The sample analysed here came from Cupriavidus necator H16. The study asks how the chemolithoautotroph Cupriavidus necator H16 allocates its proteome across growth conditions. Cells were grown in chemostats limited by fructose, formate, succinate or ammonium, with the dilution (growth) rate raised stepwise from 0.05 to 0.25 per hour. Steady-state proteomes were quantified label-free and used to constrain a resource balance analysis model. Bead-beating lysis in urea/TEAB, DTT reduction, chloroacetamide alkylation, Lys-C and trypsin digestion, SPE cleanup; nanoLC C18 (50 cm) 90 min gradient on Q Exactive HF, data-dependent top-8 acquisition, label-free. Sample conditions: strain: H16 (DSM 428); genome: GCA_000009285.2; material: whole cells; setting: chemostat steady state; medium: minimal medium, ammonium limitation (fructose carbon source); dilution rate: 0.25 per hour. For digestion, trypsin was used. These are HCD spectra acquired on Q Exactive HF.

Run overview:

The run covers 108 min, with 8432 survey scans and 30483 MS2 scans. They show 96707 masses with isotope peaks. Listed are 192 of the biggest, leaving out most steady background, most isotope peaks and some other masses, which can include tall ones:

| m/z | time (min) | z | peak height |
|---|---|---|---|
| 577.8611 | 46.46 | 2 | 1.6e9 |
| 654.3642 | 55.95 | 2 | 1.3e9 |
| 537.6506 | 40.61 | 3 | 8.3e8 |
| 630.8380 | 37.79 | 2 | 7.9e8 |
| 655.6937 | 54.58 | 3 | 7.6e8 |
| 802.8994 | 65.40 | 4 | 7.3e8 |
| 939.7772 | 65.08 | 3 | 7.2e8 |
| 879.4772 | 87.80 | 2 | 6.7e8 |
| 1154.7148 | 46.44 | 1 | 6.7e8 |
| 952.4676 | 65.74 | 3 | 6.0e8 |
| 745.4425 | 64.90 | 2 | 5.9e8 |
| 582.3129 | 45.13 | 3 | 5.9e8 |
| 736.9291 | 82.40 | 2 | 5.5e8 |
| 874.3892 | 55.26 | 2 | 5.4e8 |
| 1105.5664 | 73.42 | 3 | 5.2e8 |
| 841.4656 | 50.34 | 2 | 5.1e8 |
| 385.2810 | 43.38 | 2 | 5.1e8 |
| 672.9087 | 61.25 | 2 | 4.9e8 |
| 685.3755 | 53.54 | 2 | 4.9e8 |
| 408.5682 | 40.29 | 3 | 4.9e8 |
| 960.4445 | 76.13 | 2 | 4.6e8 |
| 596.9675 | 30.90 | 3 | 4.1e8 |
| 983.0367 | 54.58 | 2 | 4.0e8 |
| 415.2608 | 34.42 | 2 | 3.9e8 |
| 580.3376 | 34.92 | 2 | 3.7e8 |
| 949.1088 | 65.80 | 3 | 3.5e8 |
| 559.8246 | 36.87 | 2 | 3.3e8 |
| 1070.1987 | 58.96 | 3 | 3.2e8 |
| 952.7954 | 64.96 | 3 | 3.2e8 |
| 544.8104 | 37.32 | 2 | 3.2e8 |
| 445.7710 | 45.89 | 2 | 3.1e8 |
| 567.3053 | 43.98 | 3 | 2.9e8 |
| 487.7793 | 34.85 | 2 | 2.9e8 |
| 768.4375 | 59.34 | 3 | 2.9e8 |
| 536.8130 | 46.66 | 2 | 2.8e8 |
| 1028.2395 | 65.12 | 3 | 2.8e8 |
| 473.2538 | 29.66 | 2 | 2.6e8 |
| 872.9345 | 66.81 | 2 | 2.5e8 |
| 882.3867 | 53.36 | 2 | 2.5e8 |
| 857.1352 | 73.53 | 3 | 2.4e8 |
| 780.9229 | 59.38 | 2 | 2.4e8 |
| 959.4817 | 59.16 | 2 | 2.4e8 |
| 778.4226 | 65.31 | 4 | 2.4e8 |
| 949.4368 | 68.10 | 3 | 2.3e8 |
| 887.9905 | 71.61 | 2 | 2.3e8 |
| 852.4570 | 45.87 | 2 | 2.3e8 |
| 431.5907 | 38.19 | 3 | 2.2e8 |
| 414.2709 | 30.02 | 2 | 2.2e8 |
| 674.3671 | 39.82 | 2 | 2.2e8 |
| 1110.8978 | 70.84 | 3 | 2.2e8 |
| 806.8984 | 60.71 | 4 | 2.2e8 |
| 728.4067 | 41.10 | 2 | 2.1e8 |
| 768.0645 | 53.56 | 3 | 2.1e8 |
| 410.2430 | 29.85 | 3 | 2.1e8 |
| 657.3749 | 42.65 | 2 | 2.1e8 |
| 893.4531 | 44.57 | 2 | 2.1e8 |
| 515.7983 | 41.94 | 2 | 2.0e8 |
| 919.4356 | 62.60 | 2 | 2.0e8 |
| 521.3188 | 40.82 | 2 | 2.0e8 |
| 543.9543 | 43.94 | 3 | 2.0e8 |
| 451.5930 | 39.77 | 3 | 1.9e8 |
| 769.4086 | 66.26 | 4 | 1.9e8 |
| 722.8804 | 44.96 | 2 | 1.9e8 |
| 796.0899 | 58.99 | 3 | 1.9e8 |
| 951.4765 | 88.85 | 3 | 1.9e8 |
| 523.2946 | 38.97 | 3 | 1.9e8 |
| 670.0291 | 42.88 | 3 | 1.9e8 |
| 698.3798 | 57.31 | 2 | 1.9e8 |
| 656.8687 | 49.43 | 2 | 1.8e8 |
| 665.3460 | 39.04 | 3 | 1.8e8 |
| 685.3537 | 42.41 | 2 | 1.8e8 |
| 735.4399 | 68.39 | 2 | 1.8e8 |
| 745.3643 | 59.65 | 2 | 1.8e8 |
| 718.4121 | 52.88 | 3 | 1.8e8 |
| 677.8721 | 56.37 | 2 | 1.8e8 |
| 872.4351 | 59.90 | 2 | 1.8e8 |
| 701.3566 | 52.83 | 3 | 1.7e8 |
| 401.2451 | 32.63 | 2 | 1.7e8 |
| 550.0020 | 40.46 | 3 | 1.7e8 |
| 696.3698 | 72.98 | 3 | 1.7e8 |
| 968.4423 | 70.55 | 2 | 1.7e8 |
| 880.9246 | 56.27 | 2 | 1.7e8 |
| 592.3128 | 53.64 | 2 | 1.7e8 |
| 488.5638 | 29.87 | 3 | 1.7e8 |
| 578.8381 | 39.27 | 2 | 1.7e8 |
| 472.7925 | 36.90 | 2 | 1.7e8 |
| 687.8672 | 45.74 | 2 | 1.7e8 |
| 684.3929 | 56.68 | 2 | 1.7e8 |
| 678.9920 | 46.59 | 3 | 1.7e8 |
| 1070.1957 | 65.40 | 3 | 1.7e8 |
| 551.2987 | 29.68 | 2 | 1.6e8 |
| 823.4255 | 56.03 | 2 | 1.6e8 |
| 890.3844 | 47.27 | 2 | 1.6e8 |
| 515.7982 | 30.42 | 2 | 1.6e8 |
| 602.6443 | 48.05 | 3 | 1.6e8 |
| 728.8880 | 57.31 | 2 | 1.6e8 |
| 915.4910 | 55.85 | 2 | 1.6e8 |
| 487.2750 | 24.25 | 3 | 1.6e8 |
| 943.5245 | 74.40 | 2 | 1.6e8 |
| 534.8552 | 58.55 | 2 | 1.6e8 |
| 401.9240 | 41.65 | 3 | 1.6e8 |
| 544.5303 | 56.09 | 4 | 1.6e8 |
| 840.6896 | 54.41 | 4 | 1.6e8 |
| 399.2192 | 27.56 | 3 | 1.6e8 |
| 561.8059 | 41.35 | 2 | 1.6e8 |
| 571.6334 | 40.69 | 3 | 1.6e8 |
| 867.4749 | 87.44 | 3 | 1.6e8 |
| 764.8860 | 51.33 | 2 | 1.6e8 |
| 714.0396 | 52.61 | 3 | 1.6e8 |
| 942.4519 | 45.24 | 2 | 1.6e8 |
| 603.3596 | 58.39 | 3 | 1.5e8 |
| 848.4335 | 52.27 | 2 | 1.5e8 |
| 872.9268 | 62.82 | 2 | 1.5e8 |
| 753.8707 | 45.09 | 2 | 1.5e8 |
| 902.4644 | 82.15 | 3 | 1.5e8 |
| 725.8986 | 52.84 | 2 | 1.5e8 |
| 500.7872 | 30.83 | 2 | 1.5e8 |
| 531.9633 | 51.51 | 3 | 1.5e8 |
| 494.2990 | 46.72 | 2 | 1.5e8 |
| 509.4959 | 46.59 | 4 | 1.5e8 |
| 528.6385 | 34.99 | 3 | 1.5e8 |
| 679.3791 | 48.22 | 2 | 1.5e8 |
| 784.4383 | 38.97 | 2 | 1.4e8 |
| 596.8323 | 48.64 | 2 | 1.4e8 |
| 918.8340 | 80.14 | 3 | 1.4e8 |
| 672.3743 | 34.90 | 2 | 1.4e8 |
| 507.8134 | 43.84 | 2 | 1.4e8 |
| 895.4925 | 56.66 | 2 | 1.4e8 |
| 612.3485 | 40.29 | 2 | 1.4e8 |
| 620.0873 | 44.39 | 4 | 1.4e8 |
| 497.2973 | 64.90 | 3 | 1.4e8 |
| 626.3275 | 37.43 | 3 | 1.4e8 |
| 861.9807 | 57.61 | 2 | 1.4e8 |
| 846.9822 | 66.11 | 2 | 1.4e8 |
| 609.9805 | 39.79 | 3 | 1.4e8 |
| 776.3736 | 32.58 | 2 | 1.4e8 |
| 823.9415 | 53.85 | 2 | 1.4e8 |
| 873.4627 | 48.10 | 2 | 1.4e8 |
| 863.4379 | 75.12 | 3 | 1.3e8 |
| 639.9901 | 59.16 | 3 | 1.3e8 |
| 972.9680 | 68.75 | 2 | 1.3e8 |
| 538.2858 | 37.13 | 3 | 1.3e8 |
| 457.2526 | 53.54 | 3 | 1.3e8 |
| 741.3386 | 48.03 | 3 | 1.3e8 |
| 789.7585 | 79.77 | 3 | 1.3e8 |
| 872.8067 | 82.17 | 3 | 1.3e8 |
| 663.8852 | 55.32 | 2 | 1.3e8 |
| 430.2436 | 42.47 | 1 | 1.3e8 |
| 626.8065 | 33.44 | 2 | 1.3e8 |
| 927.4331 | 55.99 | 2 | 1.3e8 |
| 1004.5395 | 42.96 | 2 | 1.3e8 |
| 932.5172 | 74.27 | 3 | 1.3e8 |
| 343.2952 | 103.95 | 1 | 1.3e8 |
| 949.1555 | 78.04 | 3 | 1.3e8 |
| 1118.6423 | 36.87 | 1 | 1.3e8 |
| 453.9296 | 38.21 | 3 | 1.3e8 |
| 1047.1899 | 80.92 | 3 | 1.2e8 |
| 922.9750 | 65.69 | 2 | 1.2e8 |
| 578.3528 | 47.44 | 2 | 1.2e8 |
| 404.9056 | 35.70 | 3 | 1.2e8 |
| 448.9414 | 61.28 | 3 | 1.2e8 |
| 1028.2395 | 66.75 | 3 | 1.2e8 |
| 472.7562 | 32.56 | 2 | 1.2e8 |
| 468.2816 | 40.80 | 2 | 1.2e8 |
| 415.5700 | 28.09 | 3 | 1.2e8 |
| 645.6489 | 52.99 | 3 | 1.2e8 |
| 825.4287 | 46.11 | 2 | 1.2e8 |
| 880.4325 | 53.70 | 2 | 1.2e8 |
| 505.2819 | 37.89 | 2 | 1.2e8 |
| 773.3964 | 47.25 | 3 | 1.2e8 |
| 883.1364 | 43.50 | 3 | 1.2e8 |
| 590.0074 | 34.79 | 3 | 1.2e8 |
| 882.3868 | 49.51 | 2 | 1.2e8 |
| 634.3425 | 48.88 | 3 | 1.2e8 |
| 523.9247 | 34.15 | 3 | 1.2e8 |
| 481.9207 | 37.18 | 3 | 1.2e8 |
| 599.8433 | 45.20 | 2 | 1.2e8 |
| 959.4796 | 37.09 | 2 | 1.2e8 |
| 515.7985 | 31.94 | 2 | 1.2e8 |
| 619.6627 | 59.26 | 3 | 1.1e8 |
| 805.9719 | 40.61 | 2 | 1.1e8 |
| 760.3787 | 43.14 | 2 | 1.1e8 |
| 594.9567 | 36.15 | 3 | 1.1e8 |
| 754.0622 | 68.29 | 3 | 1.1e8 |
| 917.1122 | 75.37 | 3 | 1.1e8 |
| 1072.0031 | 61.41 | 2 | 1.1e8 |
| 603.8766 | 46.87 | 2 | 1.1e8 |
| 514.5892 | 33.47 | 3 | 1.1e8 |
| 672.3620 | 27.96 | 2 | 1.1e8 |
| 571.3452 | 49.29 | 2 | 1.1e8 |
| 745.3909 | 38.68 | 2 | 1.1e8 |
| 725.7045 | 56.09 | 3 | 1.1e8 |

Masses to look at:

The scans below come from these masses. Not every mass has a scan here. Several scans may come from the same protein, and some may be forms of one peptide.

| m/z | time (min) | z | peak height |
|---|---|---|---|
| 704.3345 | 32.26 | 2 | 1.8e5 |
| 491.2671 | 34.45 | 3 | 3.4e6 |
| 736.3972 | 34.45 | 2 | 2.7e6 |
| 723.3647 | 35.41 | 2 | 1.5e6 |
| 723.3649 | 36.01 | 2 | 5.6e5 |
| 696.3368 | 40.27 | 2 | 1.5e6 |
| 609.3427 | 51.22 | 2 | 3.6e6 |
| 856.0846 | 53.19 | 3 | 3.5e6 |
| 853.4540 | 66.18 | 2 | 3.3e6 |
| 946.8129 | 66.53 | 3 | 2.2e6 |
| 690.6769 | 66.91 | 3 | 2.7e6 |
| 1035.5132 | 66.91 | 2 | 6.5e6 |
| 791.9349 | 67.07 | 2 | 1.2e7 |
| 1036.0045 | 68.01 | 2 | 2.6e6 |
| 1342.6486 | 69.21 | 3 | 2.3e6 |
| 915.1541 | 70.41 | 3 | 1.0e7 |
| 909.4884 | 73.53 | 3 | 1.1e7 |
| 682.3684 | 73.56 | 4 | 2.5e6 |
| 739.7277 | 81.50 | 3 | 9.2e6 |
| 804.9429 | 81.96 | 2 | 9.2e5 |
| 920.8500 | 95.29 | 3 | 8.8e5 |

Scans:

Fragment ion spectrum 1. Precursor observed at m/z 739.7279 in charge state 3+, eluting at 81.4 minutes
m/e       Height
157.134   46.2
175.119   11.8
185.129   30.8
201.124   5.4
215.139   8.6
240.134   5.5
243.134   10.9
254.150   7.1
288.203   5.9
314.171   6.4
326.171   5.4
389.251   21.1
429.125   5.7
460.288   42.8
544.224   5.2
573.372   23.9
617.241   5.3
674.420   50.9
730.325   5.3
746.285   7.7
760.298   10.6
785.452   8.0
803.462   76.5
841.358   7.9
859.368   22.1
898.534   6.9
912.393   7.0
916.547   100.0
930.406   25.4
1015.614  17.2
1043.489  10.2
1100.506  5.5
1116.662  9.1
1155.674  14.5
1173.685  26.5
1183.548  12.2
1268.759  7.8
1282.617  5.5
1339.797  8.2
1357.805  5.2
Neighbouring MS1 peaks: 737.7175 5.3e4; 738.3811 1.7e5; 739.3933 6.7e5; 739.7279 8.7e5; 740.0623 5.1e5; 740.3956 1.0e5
ID: ALEDDSEVALGTVIETLATLR picked at isotope +1 99%
Peak annotations: 175.119 [y1 +R], 288.203 [y2 +L], 389.251 [y3 +T], 460.288 [y4 +A], 573.372 [y5 +L], 674.420 [y6 +T], 803.462 [y7 +E], 916.547 [y8 +I], 1015.614 [y9 +V], 1116.662 [y10 +T], 1173.685 [y11 +G], 1357.805 [y13 +AL], 185.129 [b2 +AL], 314.171 [b3 +E], 544.224 [b5 +DD], 760.298 [b7 +SE], 859.368 [b8 +V], 930.406 [b9 +A], 1043.489 [b10 +L], 1100.506 [b11 +G], 785.452 [y7-H2O], 898.534 [y8-H2O], 1155.674 [y11-H2O], 1268.759 [y12-H2O], 1339.797 [y13-H2O], 841.358 [b8-H2O], 912.393 [b9-H2O], 1183.548 [b12-H2O], 1282.617 [b13-H2O], 157.134 [a2], 201.124 [int. TV], 215.139 [int. TL], 243.134 [int. LE]

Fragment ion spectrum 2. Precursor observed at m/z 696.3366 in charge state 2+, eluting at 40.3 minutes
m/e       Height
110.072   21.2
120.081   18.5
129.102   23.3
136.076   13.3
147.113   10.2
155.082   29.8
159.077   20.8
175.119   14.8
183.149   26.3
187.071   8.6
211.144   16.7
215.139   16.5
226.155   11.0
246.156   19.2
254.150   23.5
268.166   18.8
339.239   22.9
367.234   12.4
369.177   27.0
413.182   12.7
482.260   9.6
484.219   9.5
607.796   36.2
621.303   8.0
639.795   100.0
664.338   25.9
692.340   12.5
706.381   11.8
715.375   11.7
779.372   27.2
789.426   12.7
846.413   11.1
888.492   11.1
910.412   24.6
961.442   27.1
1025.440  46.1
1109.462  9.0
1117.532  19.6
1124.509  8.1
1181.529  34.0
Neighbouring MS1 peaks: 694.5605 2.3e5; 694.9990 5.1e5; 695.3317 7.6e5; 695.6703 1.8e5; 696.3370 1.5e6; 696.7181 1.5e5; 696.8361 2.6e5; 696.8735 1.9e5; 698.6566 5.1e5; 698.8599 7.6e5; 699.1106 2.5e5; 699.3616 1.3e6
ID: LPGVDMSAVM[Oxidation]EAR 99%
Peak annotations: 175.119 [y1 +R], 246.156 [y2 +A], 621.303 [y5 +VM[Oxidation]E], 692.340 [y6 +A], 779.372 [y7 +S], 910.412 [y8 +M], 1025.440 [y9 +D], 1124.509 [y10 +V], 1181.529 [y11 +G], 639.795 [y12²⁺ +P], 211.144 [b2 +LP], 268.166 [b3 +G], 367.234 [b4 +V], 482.260 [b5 +D], 715.375 [y7-CH4SO], 846.413 [y8-CH4SO], 961.442 [y9-CH4SO], 1117.532 [y11-CH4SO], 607.796 [y12-CH4SO²⁺], 183.149 [a2], 339.239 [a4], 664.338 [parent-CH4SO²⁺], 155.082 [int. PG], 159.077 [int. SA], 254.150 [int. PGV], 369.177 [int. PGVD]

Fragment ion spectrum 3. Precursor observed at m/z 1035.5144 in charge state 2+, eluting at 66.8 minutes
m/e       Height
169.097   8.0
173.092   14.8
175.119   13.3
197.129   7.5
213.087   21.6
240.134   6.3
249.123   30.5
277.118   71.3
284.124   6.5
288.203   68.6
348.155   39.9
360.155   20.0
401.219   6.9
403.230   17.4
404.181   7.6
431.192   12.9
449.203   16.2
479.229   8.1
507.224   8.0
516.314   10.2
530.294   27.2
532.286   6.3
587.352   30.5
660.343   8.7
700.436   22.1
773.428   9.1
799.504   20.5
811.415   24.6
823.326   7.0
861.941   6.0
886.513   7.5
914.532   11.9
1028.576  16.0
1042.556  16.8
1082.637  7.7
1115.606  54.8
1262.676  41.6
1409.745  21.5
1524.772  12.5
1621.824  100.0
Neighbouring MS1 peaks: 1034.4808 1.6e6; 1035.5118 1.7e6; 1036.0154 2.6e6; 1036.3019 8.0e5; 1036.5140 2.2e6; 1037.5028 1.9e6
ID: FEATPDFFSNDVIALDLR 99%
Peak annotations: 175.119 [y1 +R], 288.203 [y2 +L], 403.230 [y3 +D], 516.314 [y4 +L], 587.352 [y5 +A], 700.436 [y6 +I], 799.504 [y7 +V], 914.532 [y8 +D], 1028.576 [y9 +N], 1115.606 [y10 +S], 1262.676 [y11 +F], 1409.745 [y12 +F], 1524.772 [y13 +D], 1621.824 [y14 +P], 811.415 [y14²⁺], 861.941 [y15²⁺ +T], 277.118 [b2 +FE], 348.155 [b3 +A], 449.203 [b4 +T], 431.192 [b4-H2O], 249.123 [a2], 173.092 [int. AT], 213.087 [int. PD], 360.155 [int. PDF], 507.224 [int. PDFF]

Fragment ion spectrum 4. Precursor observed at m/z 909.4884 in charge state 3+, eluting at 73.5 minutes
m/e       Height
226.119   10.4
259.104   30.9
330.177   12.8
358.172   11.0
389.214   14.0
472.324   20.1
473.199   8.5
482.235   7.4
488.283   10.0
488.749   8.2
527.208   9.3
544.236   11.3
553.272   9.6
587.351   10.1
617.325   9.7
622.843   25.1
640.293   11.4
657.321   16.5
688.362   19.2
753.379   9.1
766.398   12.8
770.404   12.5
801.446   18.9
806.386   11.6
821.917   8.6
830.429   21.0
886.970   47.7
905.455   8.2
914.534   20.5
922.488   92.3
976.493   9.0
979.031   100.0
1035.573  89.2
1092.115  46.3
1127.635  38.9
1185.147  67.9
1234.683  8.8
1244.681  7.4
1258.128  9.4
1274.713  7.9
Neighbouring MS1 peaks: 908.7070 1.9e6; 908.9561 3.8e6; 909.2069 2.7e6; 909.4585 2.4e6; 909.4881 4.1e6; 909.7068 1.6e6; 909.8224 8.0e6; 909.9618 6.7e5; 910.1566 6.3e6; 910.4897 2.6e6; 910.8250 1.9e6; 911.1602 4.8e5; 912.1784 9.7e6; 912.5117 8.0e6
ID: SGNVDALLLALQTADMAALRDDLLAR 99%
Peak annotations: 472.324 [y4], 587.351 [y5 +D], 1244.681 [y11], 622.843 [y11²⁺], 766.398 [y14²⁺ +TAD], 830.429 [y15²⁺ +Q], 886.970 [y16²⁺ +L], 922.488 [y17²⁺ +A], 979.031 [y18²⁺ +L], 1035.573 [y19²⁺ +L], 1092.115 [y20²⁺ +L], 1127.635 [y21²⁺ +A], 1185.147 [y22²⁺ +D], 1234.683 [y23²⁺ +V], 259.104 [b3 +SGN], 358.172 [b4 +V], 473.199 [b5 +D], 544.236 [b6 +A], 657.321 [b7 +L], 770.404 [b8 +L], 821.917 [y15-NH3²⁺], 527.208 [b6-NH3], 640.293 [b7-NH3], 753.379 [b8-NH3], 330.177 [a4]
Likely also present: FGVSAAAMAVAAAPGAGGAAAAEEQTEFNVILAEVGANK/4 at m/z 908.71, with 389.214 [y4], 488.283 [y5], 617.325 [y6], 688.362 [y7], 801.446 [y8], 806.386 [b9], 905.455 [b10], 914.534 [y9], 976.493 [b11], 1274.713 [y12]

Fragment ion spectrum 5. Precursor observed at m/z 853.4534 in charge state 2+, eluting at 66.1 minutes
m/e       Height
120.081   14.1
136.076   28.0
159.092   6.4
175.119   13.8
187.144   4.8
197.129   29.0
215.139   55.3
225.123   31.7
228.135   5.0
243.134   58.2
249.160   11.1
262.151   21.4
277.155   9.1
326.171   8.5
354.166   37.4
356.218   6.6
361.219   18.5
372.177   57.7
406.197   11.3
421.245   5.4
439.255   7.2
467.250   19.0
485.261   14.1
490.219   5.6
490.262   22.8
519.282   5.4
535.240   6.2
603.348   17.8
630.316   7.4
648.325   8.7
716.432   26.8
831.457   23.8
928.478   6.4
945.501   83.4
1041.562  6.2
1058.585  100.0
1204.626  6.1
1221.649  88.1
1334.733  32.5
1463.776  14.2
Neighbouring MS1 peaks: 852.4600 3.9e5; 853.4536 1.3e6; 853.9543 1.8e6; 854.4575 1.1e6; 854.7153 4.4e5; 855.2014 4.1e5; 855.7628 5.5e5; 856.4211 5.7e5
ID: ELELYLNDLLEVSR 99%
Peak annotations: 175.119 [y1 +R], 262.151 [y2 +S], 361.219 [y3 +V], 490.262 [y4 +E], 603.348 [y5 +L], 716.432 [y6 +L], 831.457 [y7 +D], 945.501 [y8 +N], 1058.585 [y9 +L], 1221.649 [y10 +Y], 1334.733 [y11 +L], 1463.776 [y12 +E], 243.134 [b2 +EL], 372.177 [b3 +E], 485.261 [b4 +L], 648.325 [b5 +Y], 928.478 [y8-NH3], 1041.562 [y9-NH3], 1204.626 [y10-NH3], 225.123 [b2-H2O], 354.166 [b3-H2O], 467.250 [b4-H2O], 630.316 [b5-H2O], 215.139 [a2], 228.135 [int. LN], 249.160 [int. LY-CO], 277.155 [int. LY], 356.218 [int. LEL], 406.197 [int. ELY], 519.282 [int. LELY], 136.076 [Imm-Y]

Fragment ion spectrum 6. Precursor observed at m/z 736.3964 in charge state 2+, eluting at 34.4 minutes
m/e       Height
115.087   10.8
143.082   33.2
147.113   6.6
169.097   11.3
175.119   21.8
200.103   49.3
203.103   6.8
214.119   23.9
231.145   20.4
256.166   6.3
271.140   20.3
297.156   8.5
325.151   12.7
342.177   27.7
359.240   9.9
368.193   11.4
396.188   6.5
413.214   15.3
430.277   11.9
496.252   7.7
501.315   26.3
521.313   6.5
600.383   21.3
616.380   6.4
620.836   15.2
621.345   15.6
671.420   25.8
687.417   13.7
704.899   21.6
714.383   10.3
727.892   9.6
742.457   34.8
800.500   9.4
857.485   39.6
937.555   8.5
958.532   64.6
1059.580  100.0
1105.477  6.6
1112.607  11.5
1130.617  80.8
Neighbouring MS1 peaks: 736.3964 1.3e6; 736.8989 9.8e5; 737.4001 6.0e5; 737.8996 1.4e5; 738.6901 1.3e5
ID: AAAQATTDAAVAAAIR 99%
Peak annotations: 175.119 [y1 +R], 359.240 [y3 +AI], 430.277 [y4 +A], 501.315 [y5 +A], 600.383 [y6 +V], 671.420 [y7 +A], 742.457 [y8 +A], 857.485 [y9 +D], 958.532 [y10 +T], 1059.580 [y11 +T], 1130.617 [y12 +A], 143.082 [b2 +AA], 214.119 [b3 +A], 342.177 [b4 +Q], 413.214 [b5 +A], 1112.607 [y12-H2O], 620.836 [y13-H2O²⁺], 325.151 [b4-NH3], 396.188 [b5-NH3], 496.252 [b6-H2O], 115.087 [a2], 200.103 [int. AQ], 203.103 [int. TT], 256.166 [int. AAI], 271.140 [int. AAQ]

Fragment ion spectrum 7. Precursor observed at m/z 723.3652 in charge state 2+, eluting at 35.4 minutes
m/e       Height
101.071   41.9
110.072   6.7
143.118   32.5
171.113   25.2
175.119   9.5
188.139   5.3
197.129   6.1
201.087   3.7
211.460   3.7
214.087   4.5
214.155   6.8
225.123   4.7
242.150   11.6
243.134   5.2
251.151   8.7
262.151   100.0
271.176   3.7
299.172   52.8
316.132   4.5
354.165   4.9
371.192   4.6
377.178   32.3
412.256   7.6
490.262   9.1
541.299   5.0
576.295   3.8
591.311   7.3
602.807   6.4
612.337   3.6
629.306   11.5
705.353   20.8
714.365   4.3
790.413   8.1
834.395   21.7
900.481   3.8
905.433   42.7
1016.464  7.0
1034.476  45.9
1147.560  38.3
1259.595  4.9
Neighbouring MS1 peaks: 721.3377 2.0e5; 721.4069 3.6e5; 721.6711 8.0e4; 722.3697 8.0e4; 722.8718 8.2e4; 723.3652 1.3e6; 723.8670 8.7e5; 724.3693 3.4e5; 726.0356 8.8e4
ID: LGAIADAFLM[Oxidation]HDR 60%; something else 40%
Peak annotations: 175.119 [y1 +R], 834.395 [y6], 905.433 [y7 +A], 171.113 [b2 +LG], 242.150 [b3 +A], 541.299 [b6 +IAD], 612.337 [b7 +A], 629.306 [y11-H2O²⁺], 143.118 [a2], 214.155 [a3], 714.365 [parent-H2O²⁺], 371.192 [int. AIAD], 110.072 [Imm-H]

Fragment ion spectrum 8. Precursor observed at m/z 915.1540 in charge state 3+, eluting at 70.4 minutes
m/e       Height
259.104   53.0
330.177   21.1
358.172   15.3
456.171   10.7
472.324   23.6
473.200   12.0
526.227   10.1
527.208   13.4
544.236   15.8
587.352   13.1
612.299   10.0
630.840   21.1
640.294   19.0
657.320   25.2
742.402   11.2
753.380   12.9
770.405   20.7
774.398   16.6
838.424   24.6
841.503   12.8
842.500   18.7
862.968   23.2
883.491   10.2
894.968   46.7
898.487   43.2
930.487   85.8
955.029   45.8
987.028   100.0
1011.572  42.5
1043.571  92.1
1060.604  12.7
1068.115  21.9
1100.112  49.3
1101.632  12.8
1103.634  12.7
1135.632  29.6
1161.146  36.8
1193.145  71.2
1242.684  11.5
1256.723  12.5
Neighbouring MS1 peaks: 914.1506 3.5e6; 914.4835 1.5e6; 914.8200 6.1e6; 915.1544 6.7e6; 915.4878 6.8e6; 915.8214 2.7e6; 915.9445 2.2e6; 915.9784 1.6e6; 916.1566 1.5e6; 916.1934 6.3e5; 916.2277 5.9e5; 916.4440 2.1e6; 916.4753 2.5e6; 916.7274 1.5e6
ID: SGNVDALLLALQTADM[Oxidation]AALRDDLLAR picked at isotope +1 99%
Peak annotations: 472.324 [y4], 587.352 [y5 +D], 630.840 [y11²⁺], 774.398 [y14²⁺ +TAD], 838.424 [y15²⁺ +Q], 894.968 [y16²⁺ +L], 930.487 [y17²⁺ +A], 987.028 [y18²⁺ +L], 1043.571 [y19²⁺ +L], 1100.112 [y20²⁺ +L], 1135.632 [y21²⁺ +A], 1193.145 [y22²⁺ +D], 1242.684 [y23²⁺ +V], 259.104 [b3 +SGN], 358.172 [b4 +V], 473.200 [b5 +D], 544.236 [b6 +A], 657.320 [b7 +L], 770.405 [b8 +L], 883.491 [b9 +L], 742.402 [y14-CH4SO²⁺], 862.968 [y16-CH4SO²⁺], 898.487 [y17-CH4SO²⁺], 955.029 [y18-CH4SO²⁺], 1011.572 [y19-CH4SO²⁺], 1068.115 [y20-CH4SO²⁺], 1103.634 [y21-CH4SO²⁺], 1161.146 [y22-CH4SO²⁺], 456.171 [b5-NH3], 526.227 [b6-H2O], 527.208 [b6-NH3], 640.294 [b7-NH3], 753.380 [b8-NH3], 330.177 [a4]

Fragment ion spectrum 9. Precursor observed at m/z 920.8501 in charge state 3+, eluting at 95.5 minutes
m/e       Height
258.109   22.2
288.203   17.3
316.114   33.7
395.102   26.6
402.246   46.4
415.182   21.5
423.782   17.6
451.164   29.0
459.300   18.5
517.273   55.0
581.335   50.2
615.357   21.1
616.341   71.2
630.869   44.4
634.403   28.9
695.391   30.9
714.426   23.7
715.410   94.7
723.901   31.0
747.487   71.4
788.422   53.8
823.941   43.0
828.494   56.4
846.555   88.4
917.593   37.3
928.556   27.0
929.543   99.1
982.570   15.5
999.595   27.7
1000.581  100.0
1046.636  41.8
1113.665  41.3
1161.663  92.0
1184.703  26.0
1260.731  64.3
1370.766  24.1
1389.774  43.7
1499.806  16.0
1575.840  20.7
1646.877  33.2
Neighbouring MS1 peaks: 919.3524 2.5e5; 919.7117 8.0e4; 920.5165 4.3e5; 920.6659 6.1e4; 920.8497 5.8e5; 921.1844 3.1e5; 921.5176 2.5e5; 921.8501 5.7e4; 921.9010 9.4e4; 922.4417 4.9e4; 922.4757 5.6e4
ID: none found

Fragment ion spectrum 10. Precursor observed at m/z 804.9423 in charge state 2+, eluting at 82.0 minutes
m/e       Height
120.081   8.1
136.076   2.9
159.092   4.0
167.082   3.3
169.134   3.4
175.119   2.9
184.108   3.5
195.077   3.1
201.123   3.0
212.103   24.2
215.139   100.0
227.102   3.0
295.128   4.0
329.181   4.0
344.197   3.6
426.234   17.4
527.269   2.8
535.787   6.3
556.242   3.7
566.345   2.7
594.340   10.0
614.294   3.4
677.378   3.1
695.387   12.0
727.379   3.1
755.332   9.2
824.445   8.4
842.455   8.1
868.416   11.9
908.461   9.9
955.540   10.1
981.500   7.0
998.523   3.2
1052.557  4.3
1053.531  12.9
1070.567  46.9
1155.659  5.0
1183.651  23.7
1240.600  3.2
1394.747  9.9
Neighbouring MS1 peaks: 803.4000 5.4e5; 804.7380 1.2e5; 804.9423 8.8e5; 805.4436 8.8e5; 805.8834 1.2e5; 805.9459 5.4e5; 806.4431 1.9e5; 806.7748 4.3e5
ID: [Delta:H(2)C(2)]-FGLLHTFIDIPNPV 80%; something else 20%
Peak annotations: 215.139 [y2 +PV], 329.181 [y3 +N], 426.234 [y4 +P], 344.197 [b3 +[Delta:H(2)C(2)]-FGL], 594.340 [b5 +LH], 695.387 [b6 +T], 842.455 [b7 +F], 955.540 [b8 +I], 1070.567 [b9 +D], 535.787 [b9²⁺], 1183.651 [b10 +I], 1394.747 [b12 +PN], 998.523 [y9-NH3], 677.378 [b6-H2O], 824.445 [b7-H2O], 1052.557 [b9-H2O], 566.345 [a5], 1155.659 [a10], 184.108 [int. PN-CO], 212.103 [int. PN], 120.081 [Imm-F]

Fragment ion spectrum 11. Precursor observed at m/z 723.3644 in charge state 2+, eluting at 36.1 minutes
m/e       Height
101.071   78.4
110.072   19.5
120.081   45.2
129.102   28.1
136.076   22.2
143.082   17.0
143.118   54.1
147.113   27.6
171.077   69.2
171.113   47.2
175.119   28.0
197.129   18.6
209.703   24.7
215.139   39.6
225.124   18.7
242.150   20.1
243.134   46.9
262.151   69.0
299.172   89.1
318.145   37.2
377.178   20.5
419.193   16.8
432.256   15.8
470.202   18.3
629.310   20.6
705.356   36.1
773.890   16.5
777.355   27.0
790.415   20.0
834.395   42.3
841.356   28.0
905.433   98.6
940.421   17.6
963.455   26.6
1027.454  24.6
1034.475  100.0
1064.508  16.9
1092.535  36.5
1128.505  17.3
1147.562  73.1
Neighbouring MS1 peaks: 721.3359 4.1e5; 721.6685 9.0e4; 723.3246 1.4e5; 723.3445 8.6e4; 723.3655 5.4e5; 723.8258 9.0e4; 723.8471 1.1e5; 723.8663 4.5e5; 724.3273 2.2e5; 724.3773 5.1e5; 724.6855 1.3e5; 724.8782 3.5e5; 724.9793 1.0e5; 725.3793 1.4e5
ID: LGAIADAFLM[Oxidation]HDR 75%; something else 25%
Peak annotations: 175.119 [y1 +R], 834.395 [y6], 905.433 [y7 +A], 171.113 [b2 +LG], 242.150 [b3 +A], 629.310 [y11-H2O²⁺], 143.118 [a2], 110.072 [Imm-H], 120.081 [Imm-F]

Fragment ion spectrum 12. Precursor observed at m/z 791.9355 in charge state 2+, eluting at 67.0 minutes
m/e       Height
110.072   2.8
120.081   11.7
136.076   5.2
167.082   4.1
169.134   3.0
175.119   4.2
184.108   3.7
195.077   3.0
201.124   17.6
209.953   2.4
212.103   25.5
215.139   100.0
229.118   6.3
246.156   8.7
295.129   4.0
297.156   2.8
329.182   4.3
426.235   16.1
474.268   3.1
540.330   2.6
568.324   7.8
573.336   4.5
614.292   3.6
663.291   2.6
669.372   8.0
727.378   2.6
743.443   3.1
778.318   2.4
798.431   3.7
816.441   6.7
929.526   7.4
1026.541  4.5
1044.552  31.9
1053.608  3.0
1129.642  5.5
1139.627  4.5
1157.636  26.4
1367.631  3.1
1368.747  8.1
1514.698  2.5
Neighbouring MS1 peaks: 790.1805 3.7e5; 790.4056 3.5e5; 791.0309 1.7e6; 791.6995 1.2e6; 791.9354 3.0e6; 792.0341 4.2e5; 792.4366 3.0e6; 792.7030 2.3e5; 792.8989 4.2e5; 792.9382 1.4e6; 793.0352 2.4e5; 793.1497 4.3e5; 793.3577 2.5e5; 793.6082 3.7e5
ID: FGLLHTFIDIPNPV 99%
Peak annotations: 215.139 [y2 +PV], 329.182 [y3 +N], 426.235 [y4 +P], 568.324 [b5], 669.372 [b6 +T], 816.441 [b7 +F], 929.526 [b8 +I], 1044.552 [b9 +D], 1157.636 [b10 +I], 798.431 [b7-H2O], 1026.541 [b9-H2O], 1139.627 [b10-H2O], 540.330 [a5], 1129.642 [a10], 184.108 [int. PN-CO], 201.124 [int. ID-CO], 212.103 [int. PN], 229.118 [int. ID], 110.072 [Imm-H], 120.081 [Imm-F]

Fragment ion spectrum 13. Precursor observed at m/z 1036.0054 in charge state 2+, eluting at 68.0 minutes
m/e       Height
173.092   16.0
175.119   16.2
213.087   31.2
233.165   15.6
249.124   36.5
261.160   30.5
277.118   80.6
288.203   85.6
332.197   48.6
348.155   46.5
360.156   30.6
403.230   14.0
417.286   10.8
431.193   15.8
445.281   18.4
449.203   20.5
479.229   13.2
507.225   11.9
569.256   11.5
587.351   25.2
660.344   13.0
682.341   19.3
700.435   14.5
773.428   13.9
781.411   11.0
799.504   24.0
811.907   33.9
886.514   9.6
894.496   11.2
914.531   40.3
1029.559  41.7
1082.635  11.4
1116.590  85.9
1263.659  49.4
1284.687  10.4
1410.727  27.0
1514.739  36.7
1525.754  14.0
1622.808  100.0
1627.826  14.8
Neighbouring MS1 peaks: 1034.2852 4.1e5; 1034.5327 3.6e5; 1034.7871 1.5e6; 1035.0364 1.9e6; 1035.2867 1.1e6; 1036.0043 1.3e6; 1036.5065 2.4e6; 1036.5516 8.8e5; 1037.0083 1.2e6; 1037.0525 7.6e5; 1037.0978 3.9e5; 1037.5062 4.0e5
Compared with scan 3, this peptide measures about 0.98 Da heavier. Shared peaks include that scan's b4, y1, y2, y3, y5, y6, y7 and y8. Shifted by that mass: scan 3's y9 to 1029.559, y10 to 1116.590, y11 to 1263.659, y12 to 1410.727, y13 to 1525.754.
ID: FEATPDFFSN[Deamidated]DVIALDLR 99%
Peak annotations: 175.119 [y1 +R], 288.203 [y2 +L], 403.230 [y3 +D], 587.351 [y5 +AL], 700.435 [y6 +I], 799.504 [y7 +V], 914.531 [y8 +D], 1029.559 [y9 +N[Deamidated]], 1116.590 [y10 +S], 1263.659 [y11 +F], 1410.727 [y12 +F], 1525.754 [y13 +D], 1622.808 [y14 +P], 811.907 [y14²⁺], 277.118 [b2 +FE], 348.155 [b3 +A], 449.203 [b4 +T], 431.193 [b4-H2O], 249.124 [a2], 173.092 [int. AT], 213.087 [int. PD], 360.156 [int. PDF], 507.225 [int. PDFF]

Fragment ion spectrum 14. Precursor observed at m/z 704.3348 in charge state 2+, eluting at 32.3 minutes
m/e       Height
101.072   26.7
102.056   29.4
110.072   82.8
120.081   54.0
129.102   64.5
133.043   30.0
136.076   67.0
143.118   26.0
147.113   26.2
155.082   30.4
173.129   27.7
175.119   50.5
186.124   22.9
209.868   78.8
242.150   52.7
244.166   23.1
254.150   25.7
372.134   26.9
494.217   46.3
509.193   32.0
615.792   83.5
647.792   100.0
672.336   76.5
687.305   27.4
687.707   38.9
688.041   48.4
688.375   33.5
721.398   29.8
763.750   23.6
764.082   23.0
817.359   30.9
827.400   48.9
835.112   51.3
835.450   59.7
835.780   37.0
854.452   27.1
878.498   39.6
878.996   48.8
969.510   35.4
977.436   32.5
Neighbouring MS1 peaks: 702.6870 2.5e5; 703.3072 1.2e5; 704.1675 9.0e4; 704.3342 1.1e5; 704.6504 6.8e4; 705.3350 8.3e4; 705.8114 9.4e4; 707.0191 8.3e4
ID: LPGVDM[Oxidation]SAVM[Oxidation]EAR 60%; something else 40%
Peak annotations: 175.119 [y1 +R], 647.792 [y12²⁺], 977.436 [y9-CH4SO], 615.792 [y12-CH4SO²⁺], 672.336 [parent-CH4SO²⁺], 102.056 [Imm-E]

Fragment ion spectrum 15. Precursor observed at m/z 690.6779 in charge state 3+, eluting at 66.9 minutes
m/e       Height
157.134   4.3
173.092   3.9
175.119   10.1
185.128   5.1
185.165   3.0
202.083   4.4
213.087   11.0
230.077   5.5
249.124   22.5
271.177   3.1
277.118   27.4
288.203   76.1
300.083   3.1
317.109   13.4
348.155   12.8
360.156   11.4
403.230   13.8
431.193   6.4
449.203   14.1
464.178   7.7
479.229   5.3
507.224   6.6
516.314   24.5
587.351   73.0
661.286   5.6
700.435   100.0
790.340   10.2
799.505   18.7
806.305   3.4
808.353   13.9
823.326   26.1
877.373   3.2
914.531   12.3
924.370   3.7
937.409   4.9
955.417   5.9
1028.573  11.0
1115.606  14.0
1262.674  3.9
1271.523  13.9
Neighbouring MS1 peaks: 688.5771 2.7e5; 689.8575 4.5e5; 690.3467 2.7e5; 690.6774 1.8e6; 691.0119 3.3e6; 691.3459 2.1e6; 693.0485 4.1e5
The same neutral mass as scan 3, at another charge and at about the same time. Shared peaks include scan 3's y4, y5, y6, y7, y8, y9, y10 and y11.
ID: FEATPDFFSNDVIALDLR 99%
Peak annotations: 175.119 [y1 +R], 288.203 [y2 +L], 403.230 [y3 +D], 516.314 [y4 +L], 587.351 [y5 +A], 700.435 [y6 +I], 799.505 [y7 +V], 914.531 [y8 +D], 1028.573 [y9 +N], 1115.606 [y10 +S], 1262.674 [y11 +F], 277.118 [b2 +FE], 348.155 [b3 +A], 449.203 [b4 +T], 661.286 [b6 +PD], 808.353 [b7 +F], 955.417 [b8 +F], 1271.523 [b11 +SND], 271.177 [y2-NH3], 431.193 [b4-H2O], 790.340 [b7-H2O], 937.409 [b8-H2O], 249.124 [a2], 157.134 [int. IA-CO], 173.092 [int. AT], 185.128 [int. IA], 202.083 [int. SN], 213.087 [int. PD], 230.077 [int. ND], 317.109 [int. SND], 360.156 [int. PDF], 464.178 [int. FSND], 507.224 [int. PDFF]

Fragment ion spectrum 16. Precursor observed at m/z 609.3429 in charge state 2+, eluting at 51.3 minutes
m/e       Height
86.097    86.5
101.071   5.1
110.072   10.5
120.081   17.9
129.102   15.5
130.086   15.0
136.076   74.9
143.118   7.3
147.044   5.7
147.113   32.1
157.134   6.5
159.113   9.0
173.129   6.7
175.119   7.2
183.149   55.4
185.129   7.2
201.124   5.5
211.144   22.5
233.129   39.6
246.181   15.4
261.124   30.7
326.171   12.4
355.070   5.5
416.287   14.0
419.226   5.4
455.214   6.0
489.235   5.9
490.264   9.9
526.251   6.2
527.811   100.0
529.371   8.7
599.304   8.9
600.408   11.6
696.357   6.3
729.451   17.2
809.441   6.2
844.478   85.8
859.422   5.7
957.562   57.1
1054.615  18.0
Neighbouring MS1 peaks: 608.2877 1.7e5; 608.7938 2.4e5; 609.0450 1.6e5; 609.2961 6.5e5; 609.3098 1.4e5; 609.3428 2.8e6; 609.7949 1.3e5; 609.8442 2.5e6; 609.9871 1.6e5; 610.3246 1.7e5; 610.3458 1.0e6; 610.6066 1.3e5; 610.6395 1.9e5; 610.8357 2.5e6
ID: no peptide assigned

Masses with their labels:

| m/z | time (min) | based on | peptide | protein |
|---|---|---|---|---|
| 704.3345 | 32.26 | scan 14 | LPGVDM[Oxidation]SAVM[Oxidation]EAR (uncertain) | Phasin family protein (Q0JZV8), if the peptide is right |
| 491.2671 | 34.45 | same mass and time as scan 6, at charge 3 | AAAQATTDAAVAAAIR | minC |
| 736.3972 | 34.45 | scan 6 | AAAQATTDAAVAAAIR | minC |
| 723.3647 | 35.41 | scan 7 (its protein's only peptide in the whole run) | LGAIADAFLM[Oxidation]HDR (uncertain) | hypF, if the peptide is right (rests on one peptide) |
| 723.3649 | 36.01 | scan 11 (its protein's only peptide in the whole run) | LGAIADAFLM[Oxidation]HDR (uncertain) | hypF, if the peptide is right (rests on one peptide) |
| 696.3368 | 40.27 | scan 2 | LPGVDMSAVM[Oxidation]EAR | Phasin family protein (Q0JZV8) |
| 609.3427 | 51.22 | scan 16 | unlabelled | - |
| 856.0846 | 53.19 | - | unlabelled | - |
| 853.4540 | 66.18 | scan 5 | ELELYLNDLLEVSR | GTP cyclohydrolase 1 type 2 homolog (Q0K6A3) |
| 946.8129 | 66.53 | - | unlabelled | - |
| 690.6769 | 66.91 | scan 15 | FEATPDFFSNDVIALDLR | minC |
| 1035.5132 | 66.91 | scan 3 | FEATPDFFSNDVIALDLR | minC |
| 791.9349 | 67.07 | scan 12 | FGLLHTFIDIPNPV | GTP cyclohydrolase 1 type 2 homolog (Q0K6A3) |
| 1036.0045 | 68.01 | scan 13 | FEATPDFFSN[Deamidated]DVIALDLR | minC |
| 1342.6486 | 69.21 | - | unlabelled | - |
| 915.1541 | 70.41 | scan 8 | SGNVDALLLALQTADM[Oxidation]AALRDDLLAR picked at isotope +1 | minC |
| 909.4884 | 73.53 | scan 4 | SGNVDALLLALQTADMAALRDDLLAR | minC |
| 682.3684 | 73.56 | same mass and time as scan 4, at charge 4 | SGNVDALLLALQTADMAALRDDLLAR | minC |
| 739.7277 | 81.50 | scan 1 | ALEDDSEVALGTVIETLATLR picked at isotope +1 | minC |
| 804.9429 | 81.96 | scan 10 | [Delta:H(2)C(2)]-FGLLHTFIDIPNPV (uncertain) | GTP cyclohydrolase 1 type 2 homolog (Q0K6A3), if the peptide is right |
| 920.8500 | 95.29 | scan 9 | unlabelled | - |

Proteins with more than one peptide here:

- Scans 1, 3, 4, 6, 8, 13 and 15: 4 peptides of Probable septum site-determining protein MinC (minC, Q0KFI3). These scans cover residues 13-77 and 143-158 of its 270 residues.
- Scans 5 and 12: 2 peptides of GTP cyclohydrolase 1 type 2 homolog (H16_A3400, Q0K6A3). These scans cover residues 5-18 and 235-248 of its 248 residues. Scan 10 may belong here too.